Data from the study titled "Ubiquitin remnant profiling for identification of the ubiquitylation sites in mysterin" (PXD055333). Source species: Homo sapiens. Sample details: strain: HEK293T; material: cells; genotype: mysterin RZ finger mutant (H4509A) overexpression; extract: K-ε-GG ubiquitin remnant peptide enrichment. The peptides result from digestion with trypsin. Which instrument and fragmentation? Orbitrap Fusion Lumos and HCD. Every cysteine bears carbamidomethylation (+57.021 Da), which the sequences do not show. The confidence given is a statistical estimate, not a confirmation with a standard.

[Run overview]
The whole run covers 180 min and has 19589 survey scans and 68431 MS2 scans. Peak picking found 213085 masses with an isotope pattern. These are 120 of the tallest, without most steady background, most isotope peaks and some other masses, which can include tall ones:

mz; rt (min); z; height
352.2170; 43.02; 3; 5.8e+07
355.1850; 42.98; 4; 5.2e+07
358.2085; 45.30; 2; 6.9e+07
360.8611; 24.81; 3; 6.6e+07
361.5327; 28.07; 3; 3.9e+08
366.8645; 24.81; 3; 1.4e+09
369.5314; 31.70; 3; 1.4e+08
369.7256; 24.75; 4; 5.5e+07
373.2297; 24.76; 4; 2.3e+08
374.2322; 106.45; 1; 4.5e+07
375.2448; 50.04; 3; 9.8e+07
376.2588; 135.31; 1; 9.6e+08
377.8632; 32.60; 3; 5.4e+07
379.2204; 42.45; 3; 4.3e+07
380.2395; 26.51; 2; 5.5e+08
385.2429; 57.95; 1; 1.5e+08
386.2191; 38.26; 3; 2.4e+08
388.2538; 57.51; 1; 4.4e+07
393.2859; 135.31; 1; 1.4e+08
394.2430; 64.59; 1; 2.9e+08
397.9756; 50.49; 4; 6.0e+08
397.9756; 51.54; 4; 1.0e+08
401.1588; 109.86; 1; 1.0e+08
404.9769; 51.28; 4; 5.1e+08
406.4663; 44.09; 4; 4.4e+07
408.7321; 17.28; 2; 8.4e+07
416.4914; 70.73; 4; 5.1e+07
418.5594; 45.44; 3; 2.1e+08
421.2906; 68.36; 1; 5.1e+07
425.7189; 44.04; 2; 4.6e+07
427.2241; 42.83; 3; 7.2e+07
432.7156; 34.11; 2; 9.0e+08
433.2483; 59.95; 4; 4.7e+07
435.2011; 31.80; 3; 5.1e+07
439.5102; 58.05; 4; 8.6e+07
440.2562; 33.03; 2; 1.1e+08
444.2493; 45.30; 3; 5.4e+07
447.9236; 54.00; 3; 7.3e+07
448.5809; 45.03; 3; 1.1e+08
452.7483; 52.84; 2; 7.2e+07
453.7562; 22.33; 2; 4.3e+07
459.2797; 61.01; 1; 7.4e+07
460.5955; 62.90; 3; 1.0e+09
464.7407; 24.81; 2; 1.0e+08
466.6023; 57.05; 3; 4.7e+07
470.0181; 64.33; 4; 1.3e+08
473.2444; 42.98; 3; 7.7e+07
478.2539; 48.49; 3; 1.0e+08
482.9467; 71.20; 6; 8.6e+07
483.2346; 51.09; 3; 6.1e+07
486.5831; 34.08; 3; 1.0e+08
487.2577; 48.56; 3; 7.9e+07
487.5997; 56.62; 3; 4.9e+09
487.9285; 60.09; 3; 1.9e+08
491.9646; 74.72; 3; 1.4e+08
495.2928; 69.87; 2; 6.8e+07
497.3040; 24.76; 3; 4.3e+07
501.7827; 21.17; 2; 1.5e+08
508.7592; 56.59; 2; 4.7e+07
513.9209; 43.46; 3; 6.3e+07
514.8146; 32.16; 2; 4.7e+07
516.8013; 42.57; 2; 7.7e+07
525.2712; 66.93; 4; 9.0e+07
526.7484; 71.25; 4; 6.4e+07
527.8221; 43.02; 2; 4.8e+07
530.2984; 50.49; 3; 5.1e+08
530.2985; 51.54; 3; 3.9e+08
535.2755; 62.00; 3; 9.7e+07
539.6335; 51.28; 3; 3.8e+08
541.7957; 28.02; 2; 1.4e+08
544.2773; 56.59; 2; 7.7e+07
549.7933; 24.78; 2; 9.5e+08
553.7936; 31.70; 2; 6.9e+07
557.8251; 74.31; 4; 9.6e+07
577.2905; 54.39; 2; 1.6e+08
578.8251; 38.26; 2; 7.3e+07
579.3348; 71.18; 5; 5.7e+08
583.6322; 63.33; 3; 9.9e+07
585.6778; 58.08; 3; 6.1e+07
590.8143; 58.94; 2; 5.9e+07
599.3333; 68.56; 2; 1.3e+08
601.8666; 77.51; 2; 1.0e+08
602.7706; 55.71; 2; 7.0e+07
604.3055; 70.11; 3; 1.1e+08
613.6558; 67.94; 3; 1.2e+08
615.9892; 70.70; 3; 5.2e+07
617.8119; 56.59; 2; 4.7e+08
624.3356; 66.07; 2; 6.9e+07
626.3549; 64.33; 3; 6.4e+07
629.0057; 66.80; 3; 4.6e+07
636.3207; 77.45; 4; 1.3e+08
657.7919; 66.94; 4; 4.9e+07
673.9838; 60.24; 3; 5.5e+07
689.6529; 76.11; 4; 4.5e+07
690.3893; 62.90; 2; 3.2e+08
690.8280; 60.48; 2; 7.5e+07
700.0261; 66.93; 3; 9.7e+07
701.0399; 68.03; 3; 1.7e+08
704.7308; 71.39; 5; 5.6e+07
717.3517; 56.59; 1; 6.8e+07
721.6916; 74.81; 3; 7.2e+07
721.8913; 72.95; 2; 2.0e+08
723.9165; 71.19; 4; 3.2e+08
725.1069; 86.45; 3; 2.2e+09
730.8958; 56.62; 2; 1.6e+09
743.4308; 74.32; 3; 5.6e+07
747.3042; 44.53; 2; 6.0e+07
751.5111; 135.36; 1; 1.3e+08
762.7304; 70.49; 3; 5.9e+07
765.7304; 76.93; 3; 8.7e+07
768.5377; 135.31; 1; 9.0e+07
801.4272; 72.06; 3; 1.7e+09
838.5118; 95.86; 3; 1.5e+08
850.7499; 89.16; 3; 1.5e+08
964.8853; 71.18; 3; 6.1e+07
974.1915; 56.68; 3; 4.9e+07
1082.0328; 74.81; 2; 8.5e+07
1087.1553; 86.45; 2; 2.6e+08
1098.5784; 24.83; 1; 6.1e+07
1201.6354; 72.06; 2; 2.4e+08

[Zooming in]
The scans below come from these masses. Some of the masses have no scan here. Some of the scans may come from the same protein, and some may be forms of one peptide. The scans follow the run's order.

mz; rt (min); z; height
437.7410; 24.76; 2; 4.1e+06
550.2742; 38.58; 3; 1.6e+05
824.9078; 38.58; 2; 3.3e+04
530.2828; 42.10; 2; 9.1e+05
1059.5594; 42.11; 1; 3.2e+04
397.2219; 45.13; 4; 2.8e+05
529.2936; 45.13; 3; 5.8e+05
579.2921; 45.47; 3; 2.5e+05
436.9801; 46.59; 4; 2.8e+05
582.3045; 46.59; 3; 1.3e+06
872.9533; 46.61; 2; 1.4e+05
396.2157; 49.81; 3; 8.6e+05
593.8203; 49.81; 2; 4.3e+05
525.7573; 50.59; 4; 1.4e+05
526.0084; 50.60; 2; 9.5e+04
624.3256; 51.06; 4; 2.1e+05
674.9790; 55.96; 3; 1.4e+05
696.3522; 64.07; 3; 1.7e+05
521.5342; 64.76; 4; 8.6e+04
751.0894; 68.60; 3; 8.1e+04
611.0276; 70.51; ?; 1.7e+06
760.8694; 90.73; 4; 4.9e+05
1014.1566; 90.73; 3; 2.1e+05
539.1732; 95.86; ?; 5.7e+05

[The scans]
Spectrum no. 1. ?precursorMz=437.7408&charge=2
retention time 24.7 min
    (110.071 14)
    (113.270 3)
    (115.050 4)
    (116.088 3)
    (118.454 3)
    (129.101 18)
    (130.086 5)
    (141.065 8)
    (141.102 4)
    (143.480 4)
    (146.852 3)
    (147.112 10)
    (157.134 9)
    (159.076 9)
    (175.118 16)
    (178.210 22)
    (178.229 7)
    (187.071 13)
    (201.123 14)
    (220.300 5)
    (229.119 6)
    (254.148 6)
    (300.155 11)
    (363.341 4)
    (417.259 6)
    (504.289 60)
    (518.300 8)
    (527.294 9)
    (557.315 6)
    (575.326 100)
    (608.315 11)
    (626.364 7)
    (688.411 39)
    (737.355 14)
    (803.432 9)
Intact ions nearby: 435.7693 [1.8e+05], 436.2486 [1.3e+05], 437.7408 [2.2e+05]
Annotated peaks:
175.118: y1
417.259: y2
504.289: y3
575.326: y4
688.411: y5
803.432: y6
187.071: b2
300.155: b3
557.315: y4-H2O
159.076: a2
201.123: internal DL-CO
229.119: internal DL
Match: ADLASK[GG]R
Confidence: near certain, 99%
Protein: Ras-related protein Rab-5C (RAB5C, P51148)

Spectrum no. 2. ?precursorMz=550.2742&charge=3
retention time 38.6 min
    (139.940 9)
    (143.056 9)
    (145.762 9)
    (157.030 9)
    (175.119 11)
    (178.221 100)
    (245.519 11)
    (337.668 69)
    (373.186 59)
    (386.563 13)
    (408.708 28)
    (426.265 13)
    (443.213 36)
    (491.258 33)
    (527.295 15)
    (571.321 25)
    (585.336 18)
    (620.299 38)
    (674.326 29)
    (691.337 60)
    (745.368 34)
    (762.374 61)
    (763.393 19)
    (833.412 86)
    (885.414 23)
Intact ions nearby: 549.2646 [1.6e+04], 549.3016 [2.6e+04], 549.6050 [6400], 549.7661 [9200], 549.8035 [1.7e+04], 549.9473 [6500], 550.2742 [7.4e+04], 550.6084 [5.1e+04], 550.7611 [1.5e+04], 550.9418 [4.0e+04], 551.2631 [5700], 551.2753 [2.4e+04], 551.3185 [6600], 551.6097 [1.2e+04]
Annotated peaks:
175.119: y1
491.258: y4
620.299: y5
691.337: y6
762.374: y7
833.412: y8
527.295: b5
674.326: b6
337.668: b6²⁺
745.368: b7
373.186: b7²⁺
408.708: b8²⁺
Match: AK[GG]AAAM[Oxidation]AAAAAETSQR
Confidence: near certain, 99%
Protein: NEDD4 family-interacting protein 2 (NDFIP2, Q9NV92)

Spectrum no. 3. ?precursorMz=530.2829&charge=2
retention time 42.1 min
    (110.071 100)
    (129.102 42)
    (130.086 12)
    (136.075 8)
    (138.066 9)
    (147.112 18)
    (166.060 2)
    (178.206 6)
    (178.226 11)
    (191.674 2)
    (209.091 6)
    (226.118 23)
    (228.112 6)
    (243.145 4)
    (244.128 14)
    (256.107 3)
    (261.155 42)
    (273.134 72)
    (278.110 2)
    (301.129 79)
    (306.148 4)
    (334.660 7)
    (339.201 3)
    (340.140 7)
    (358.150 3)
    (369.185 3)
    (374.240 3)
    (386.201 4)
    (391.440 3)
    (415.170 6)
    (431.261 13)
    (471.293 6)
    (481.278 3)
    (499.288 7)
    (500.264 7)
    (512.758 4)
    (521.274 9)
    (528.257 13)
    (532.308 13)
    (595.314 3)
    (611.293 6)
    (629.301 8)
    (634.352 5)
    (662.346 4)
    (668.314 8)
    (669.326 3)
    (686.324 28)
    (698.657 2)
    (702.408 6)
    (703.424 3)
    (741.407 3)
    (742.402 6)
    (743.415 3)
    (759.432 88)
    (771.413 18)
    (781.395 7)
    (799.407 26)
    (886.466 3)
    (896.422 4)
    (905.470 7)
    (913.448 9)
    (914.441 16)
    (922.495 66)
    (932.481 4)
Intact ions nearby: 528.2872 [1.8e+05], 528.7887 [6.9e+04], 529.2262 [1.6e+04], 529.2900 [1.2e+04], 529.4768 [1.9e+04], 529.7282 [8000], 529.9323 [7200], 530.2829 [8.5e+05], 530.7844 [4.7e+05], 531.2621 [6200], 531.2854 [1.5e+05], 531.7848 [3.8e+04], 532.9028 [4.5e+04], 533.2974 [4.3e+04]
Annotated peaks:
147.112: y1
261.155: y2
374.240: y3
431.261: y4
532.308: y5
702.408: y7
759.432: y8
922.495: y9
301.129: b2
358.150: b3
415.170: b4
528.257: b5
629.301: b6
686.324: b7
799.407: b8
913.448: b9
129.102: y1-H2O
130.086: y1-NH3
243.145: y2-H2O
244.128: y2-NH3
742.402: y8-NH3
905.470: y9-NH3
340.140: b3-H2O
611.293: b6-H2O
306.148: b6-H2O²⁺
668.314: b7-H2O
334.660: b7-H2O²⁺
781.395: b8-H2O
896.422: b9-NH3
273.134: a2
500.264: a5
771.413: a8
521.274: prec-H2O²⁺
278.110: internal YGG
386.201: internal TGLN
110.071: immonium H
136.075: immonium Y
Match: HYGGLTGLNK
Confidence: near certain, 99%
Protein: Phosphoglycerate mutase 1 (PGAM1, P18669) (or a close relative)

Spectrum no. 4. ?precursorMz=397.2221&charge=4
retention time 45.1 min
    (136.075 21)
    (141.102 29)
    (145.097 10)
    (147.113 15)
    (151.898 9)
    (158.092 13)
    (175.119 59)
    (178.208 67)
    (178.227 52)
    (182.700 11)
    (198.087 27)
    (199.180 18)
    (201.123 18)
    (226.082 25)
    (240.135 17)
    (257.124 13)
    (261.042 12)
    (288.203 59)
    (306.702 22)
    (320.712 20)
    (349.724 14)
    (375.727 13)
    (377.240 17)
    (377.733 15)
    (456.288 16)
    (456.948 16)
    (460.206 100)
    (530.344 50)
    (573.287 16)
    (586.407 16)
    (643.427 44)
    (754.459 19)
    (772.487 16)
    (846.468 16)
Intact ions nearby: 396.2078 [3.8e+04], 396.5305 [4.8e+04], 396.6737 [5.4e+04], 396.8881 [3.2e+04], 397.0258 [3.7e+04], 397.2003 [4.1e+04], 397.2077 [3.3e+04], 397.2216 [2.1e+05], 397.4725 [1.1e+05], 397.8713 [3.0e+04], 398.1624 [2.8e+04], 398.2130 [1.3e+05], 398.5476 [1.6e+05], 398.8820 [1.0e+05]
Annotated peaks:
175.119: y1
288.203: y2
530.344: y3
643.427: y4
460.206: b4
573.287: b5
158.092: y1-NH3
754.459: y5-NH3
377.733: y5-NH3²⁺
240.135: b2-H2O
257.124: internal GAQ
Match: KESDLNGAQIK[GG]LR
Confidence: near certain, 99%
Protein: Lamin-B1 (LMNB1, P20700)

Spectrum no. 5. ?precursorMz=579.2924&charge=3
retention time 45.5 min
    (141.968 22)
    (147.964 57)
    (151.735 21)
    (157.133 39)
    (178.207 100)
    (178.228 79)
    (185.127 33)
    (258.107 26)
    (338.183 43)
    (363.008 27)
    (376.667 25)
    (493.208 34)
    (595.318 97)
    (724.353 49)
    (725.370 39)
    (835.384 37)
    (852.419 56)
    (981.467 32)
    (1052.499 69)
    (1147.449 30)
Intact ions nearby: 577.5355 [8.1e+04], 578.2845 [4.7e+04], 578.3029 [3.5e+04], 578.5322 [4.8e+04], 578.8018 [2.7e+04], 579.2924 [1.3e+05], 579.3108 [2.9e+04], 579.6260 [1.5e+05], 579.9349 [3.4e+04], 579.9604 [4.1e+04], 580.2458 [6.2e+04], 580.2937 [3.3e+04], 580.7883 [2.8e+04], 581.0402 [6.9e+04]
Annotated peaks:
338.183: y2
595.318: y5
724.353: y6
852.419: y7
981.467: y8
1052.499: y9
185.127: b2
835.384: y7-NH3
157.133: a2
258.107: internal QE
Match: IAQEK[GG]AEQESGLYR
Confidence: near certain, 99%
Protein: Midasin (MDN1, Q9NU22)

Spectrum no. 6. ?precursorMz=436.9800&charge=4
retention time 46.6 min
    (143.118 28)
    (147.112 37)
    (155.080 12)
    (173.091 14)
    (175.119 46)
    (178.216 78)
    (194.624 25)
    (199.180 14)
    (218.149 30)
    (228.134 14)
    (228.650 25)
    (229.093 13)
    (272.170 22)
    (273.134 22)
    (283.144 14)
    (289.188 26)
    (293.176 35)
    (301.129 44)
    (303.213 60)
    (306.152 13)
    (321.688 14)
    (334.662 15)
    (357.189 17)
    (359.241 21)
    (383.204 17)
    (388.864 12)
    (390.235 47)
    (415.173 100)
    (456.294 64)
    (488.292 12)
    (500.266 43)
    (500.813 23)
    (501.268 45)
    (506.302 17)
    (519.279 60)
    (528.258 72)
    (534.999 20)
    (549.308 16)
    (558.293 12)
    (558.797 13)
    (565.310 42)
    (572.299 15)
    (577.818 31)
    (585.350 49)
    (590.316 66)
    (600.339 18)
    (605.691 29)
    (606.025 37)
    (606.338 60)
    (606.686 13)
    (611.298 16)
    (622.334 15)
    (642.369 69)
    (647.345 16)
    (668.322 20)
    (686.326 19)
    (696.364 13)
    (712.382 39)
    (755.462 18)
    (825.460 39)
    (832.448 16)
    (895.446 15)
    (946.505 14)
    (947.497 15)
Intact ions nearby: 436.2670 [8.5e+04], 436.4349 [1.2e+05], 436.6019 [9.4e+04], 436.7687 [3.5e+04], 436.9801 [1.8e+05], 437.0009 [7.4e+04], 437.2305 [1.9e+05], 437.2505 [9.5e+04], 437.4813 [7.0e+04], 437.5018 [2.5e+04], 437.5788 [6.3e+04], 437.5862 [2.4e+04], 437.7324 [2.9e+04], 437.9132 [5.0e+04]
Relative to scan 3, this peptide measures about 685.34 Da heavier. Shared peaks include scan 3's b2, b4, b5, b7 and y1. Moved by the same mass: scan 3's y2 to 946.505 (y8 here).
Annotated peaks:
147.112: y1
218.149: y2
289.188: y3
390.235: y4
519.279: y5
590.316: y6
832.448: y7
946.505: y8
558.797: y10²⁺
301.129: b2
415.173: b4
528.258: b5
686.326: b7
501.268: y5-H2O
572.299: y6-H2O
611.298: b6-H2O
306.152: b6-H2O²⁺
668.322: b7-H2O
334.662: b7-H2O²⁺
895.446: b9-H2O
273.134: a2
228.134: internal GGL
Match: HYGGLTGLNK[GG]AETAAK
Confidence: near certain, 99%
Protein: Phosphoglycerate mutase 1 (PGAM1, P18669) (or a close relative)

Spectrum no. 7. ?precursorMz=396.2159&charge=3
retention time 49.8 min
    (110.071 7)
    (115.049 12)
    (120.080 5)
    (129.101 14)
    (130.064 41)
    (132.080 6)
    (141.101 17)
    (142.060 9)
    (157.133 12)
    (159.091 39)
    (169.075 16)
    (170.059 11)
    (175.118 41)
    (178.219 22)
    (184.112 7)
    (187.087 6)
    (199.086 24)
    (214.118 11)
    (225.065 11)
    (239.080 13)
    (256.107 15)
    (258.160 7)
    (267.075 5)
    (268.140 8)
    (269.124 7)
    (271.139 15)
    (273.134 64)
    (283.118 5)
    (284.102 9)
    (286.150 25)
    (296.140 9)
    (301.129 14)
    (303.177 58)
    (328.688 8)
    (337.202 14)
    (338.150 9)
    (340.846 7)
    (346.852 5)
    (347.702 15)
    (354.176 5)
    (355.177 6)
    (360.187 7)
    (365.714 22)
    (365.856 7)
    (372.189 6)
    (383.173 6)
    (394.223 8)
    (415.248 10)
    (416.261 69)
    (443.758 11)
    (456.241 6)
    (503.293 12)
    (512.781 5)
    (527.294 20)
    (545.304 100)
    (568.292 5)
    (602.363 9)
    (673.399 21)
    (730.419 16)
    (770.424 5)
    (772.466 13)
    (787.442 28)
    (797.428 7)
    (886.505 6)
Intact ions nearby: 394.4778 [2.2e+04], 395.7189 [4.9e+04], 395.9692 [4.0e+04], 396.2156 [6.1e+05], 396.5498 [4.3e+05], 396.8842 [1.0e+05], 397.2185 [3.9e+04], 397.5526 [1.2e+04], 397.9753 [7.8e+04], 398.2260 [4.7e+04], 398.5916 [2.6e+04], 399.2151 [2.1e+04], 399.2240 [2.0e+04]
Annotated peaks:
175.118: y1
303.177: y2
416.261: y3
545.304: y4
787.442: y5
394.223: y5²⁺
886.505: y6
443.758: y6²⁺
301.129: b2
286.150: y2-NH3
527.294: y4-H2O
283.118: b2-H2O
284.102: b2-NH3
383.173: b3-NH3
273.134: a2
354.176: internal K[GG]E-H2O
372.189: internal K[GG]E
159.091: immonium W
Match: NWVK[GG]ELQR
Confidence: near certain, 99%
Protein: Ras-related protein Rab-5C (RAB5C, P51148) (or a close relative)

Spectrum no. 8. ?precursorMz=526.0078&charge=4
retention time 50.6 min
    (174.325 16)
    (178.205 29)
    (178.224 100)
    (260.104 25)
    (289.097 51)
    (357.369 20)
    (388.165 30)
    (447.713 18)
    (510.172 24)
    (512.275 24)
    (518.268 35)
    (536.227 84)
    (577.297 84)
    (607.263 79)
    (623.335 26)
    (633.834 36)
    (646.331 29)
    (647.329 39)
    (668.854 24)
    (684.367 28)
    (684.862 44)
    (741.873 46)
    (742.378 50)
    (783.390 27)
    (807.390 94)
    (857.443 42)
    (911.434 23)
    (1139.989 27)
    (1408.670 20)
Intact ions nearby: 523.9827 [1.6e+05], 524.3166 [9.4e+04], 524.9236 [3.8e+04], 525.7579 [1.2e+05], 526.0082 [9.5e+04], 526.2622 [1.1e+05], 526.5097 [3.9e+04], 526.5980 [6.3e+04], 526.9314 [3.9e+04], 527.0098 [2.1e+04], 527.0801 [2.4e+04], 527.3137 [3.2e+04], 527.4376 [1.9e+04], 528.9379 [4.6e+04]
Annotated peaks:
518.268: y6
646.331: y8
783.390: y9
911.434: y10
577.297: y11²⁺
633.834: y12²⁺
684.367: y13²⁺
741.873: y14²⁺
807.390: y15²⁺
260.104: b2
388.165: b4
447.713: y10-NH3²⁺
289.097: internal CGA
647.329: y8+i
684.862: y13²⁺+i
742.378: y14²⁺+i
Match: VCGAVMDTLK[GG]QHGAGAGGTR picked at isotope +1
Confidence: near certain, 99%
Protein: 5-aminolevulinate synthase, non-specific, mitochondrial (ALAS1, P13196)

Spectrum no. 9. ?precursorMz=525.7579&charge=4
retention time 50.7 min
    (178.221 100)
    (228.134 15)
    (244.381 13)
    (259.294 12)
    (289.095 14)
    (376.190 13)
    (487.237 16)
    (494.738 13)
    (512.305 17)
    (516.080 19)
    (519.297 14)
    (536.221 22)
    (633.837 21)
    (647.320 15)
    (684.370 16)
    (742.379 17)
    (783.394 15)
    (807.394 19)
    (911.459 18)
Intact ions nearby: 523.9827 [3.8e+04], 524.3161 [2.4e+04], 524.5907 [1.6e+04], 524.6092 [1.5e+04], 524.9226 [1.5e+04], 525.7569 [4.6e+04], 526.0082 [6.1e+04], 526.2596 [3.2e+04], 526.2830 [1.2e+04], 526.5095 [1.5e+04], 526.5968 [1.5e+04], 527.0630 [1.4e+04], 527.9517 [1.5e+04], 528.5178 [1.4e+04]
Annotated peaks:
783.394: y9
911.459: y10
633.837: y12²⁺
684.370: y13²⁺
807.394: y15²⁺
487.237: b5
Match: VCGAVMDTLK[GG]QHGAGAGGTR
Confidence: very likely, 90%
Protein: 5-aminolevulinate synthase, non-specific, mitochondrial (ALAS1, P13196)

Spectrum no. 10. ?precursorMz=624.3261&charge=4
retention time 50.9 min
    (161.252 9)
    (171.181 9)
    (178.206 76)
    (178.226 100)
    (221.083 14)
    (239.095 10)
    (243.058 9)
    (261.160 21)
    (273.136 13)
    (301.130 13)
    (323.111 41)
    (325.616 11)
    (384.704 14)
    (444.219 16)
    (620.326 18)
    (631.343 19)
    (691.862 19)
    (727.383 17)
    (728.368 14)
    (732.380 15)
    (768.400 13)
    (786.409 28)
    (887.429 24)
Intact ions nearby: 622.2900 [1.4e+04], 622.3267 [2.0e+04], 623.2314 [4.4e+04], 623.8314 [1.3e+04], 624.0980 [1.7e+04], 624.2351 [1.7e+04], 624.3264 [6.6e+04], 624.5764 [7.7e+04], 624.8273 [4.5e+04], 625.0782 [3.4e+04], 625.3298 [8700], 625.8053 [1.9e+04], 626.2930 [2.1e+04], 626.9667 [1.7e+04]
Annotated peaks:
631.343: y6
768.400: y7
384.704: y7²⁺
691.862: y12²⁺
727.383: y13²⁺
786.409: y22³⁺
301.130: b2
273.136: a2
Match: HYGGLTGLNKAETAAK[GG]HGEAQVK
Confidence: likely, 70%
Alternatives: HYGGLTGLNK[GG]AETAAKHGEAQVK - long shot, 15%
Localization is not certain.
Protein: Phosphoglycerate mutase 1 (PGAM1, P18669) (or a close relative)

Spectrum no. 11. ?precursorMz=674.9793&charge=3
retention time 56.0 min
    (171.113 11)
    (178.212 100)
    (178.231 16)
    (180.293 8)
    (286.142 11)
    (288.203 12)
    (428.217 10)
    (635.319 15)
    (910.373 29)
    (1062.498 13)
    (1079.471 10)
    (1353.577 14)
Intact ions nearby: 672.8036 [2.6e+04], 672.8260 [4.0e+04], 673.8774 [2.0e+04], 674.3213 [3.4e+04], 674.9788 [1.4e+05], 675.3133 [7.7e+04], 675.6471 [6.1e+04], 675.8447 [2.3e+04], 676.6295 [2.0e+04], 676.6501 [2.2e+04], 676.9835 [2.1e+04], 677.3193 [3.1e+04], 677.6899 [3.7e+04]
Annotated peaks:
635.319: y5
910.373: y7
1353.577: y11
171.113: b2
286.142: b3
428.217: b5
Match: VADAAK[GG]NTEVCDELMSR
Confidence: very likely, 90%
Protein: 5-aminolevulinate synthase, non-specific, mitochondrial (ALAS1, P13196)

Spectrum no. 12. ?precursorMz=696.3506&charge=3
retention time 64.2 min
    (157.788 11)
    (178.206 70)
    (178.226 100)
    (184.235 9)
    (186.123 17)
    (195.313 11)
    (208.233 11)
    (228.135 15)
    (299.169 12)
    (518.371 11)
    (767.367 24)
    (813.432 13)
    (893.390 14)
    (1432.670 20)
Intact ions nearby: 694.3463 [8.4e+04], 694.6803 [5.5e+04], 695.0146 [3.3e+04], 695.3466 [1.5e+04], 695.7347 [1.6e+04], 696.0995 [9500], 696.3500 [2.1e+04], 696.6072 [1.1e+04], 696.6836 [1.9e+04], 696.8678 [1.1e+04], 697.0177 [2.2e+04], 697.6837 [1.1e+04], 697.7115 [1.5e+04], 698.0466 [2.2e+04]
Annotated peaks:
893.390: y8
1432.670: y12
767.367: y13²⁺
228.135: b2
299.169: b3
Match: LNAALATPAK[GG]EMGMGNVER
Confidence: very likely, 90%
Protein: Midasin (MDN1, Q9NU22)

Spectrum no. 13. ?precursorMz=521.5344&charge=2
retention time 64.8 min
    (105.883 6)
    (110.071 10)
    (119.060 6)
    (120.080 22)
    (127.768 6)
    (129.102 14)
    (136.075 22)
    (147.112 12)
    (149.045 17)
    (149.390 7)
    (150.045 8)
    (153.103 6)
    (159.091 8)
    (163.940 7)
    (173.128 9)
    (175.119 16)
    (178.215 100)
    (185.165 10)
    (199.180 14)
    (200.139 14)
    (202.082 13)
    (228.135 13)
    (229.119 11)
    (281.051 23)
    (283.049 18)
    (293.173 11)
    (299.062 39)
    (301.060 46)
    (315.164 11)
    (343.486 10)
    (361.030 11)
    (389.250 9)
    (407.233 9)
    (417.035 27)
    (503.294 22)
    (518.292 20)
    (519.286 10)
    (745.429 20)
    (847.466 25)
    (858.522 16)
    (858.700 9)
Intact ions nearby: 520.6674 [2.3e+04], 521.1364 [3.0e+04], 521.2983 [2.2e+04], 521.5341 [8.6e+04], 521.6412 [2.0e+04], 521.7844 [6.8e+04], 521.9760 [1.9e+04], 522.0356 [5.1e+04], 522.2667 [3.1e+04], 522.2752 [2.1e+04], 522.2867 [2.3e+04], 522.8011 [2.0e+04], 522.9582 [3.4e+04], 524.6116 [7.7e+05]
Annotated peaks: no ion series assigned
Match: unidentified

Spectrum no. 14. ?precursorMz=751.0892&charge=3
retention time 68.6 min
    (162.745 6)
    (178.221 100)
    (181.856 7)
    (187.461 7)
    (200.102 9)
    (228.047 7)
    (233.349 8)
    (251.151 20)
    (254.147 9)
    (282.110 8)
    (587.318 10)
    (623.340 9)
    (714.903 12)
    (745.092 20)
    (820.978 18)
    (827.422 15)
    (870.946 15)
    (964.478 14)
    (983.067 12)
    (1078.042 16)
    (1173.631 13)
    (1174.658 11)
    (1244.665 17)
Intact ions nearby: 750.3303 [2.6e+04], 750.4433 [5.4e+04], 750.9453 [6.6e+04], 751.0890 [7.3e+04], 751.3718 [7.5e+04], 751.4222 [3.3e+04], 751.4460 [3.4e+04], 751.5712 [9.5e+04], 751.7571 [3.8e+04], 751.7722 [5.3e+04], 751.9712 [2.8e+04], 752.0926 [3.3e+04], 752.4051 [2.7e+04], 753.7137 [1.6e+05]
Annotated peaks:
1173.631: y10
587.318: y10²⁺
1244.665: y11
714.903: y13²⁺
820.978: y15²⁺
983.067: y18²⁺
200.102: b2
745.092: prec-H2O³⁺
Match: QASPNIVIALAGNKADLASK[GG]R
Confidence: toss-up, 45%
Alternatives: QASPNIVIALAGNK[GG]ADLASKR - toss-up, 45%
Localization is not certain.
Protein: Ras-related protein Rab-5C (RAB5C, P51148)

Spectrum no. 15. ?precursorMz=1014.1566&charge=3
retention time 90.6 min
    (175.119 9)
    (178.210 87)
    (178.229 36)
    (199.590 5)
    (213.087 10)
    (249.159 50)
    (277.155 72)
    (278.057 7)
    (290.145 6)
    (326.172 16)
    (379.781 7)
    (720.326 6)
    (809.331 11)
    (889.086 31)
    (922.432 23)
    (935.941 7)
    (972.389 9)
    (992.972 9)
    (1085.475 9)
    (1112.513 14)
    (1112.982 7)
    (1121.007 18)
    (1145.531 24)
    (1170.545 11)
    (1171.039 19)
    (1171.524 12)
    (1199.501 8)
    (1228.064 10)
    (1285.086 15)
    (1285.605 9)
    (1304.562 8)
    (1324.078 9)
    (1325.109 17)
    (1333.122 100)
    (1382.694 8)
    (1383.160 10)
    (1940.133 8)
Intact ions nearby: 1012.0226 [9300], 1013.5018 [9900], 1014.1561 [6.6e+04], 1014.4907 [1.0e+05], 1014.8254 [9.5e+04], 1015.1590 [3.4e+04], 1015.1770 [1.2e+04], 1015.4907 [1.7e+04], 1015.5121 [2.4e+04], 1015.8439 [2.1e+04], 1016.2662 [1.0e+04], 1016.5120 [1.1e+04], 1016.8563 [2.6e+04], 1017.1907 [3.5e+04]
Annotated peaks:
175.119: y1
290.145: y2
809.331: y7
972.389: y8
1085.475: y9
1121.007: y17²⁺
1170.545: y18²⁺
1333.122: y21²⁺
889.086: y21³⁺
277.155: b2
249.159: a2
213.087: internal PD
326.172: internal PDL
1171.039: y18²⁺+i
Match: YLVPDLVQEYIEK[GG]HNLYSSESEDR
Confidence: very likely, 90%
Protein: Nicotinamide/nicotinic acid mononucleotide adenylyltransferase 1 (NMNAT1, Q9HAN9)

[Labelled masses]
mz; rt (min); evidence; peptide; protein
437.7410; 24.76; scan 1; ADLASK[GG]R; RAB5C
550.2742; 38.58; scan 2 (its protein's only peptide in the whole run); AK[GG]AAAM[Oxidation]AAAAAETSQR; NDFIP2 (rests on one peptide)
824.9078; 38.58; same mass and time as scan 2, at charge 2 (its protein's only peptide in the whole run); AK[GG]AAAM[Oxidation]AAAAAETSQR; NDFIP2 (rests on one peptide)
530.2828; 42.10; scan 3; HYGGLTGLNK; PGAM1 (or a close relative)
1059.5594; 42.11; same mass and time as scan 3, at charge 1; HYGGLTGLNK; PGAM1 (or a close relative)
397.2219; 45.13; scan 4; KESDLNGAQIK[GG]LR; LMNB1
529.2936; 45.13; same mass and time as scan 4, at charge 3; KESDLNGAQIK[GG]LR; LMNB1
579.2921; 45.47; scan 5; IAQEK[GG]AEQESGLYR; MDN1
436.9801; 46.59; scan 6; HYGGLTGLNK[GG]AETAAK; PGAM1 (or a close relative)
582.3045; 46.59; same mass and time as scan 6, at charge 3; HYGGLTGLNK[GG]AETAAK; PGAM1 (or a close relative)
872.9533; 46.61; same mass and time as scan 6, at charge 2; HYGGLTGLNK[GG]AETAAK; PGAM1 (or a close relative)
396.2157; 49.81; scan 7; NWVK[GG]ELQR; RAB5C (or a close relative)
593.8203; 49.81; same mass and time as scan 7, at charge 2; NWVK[GG]ELQR; RAB5C (or a close relative)
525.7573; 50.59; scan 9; VCGAVMDTLK[GG]QHGAGAGGTR; ALAS1
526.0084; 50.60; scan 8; VCGAVMDTLK[GG]QHGAGAGGTR picked at isotope +1; ALAS1
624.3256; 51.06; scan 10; HYGGLTGLNKAETAAK[GG]HGEAQVK (site uncertain); PGAM1 (or a close relative)
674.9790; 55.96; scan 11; VADAAK[GG]NTEVCDELMSR; ALAS1
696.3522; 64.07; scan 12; LNAALATPAK[GG]EMGMGNVER; MDN1
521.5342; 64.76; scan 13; unlabelled; -
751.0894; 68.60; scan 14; QASPNIVIALAGNKADLASK[GG]R (site uncertain); RAB5C
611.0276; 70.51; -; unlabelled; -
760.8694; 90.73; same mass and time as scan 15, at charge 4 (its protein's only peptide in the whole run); YLVPDLVQEYIEK[GG]HNLYSSESEDR; NMNAT1 (rests on one peptide)
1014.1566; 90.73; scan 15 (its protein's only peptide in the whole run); YLVPDLVQEYIEK[GG]HNLYSSESEDR; NMNAT1 (rests on one peptide)
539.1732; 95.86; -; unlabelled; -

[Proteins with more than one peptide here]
- Scans 1, 7 and 14: 3 peptides of Ras-related protein Rab-5C (RAB5C, P51148). These scans cover residues 114-142 of its 216 residues. 1 of the peptides could also come from a close relative.
- Scans 3, 6 and 10: 3 peptides of Phosphoglycerate mutase 1 (PGAM1, P18669). These scans cover residues 91-113 of its 254 residues. Each could also come from a close relative.
- Scans 5 and 12: 2 peptides of Midasin (MDN1, Q9NU22). These scans cover residues 3541-3554 and 4206-4224 of its 5596 residues.
- Scans 8, 9 and 11: 2 peptides of 5-aminolevulinate synthase, non-specific, mitochondrial (ALAS1, P13196). These scans cover residues 262-281 and 534-550 of its 640 residues.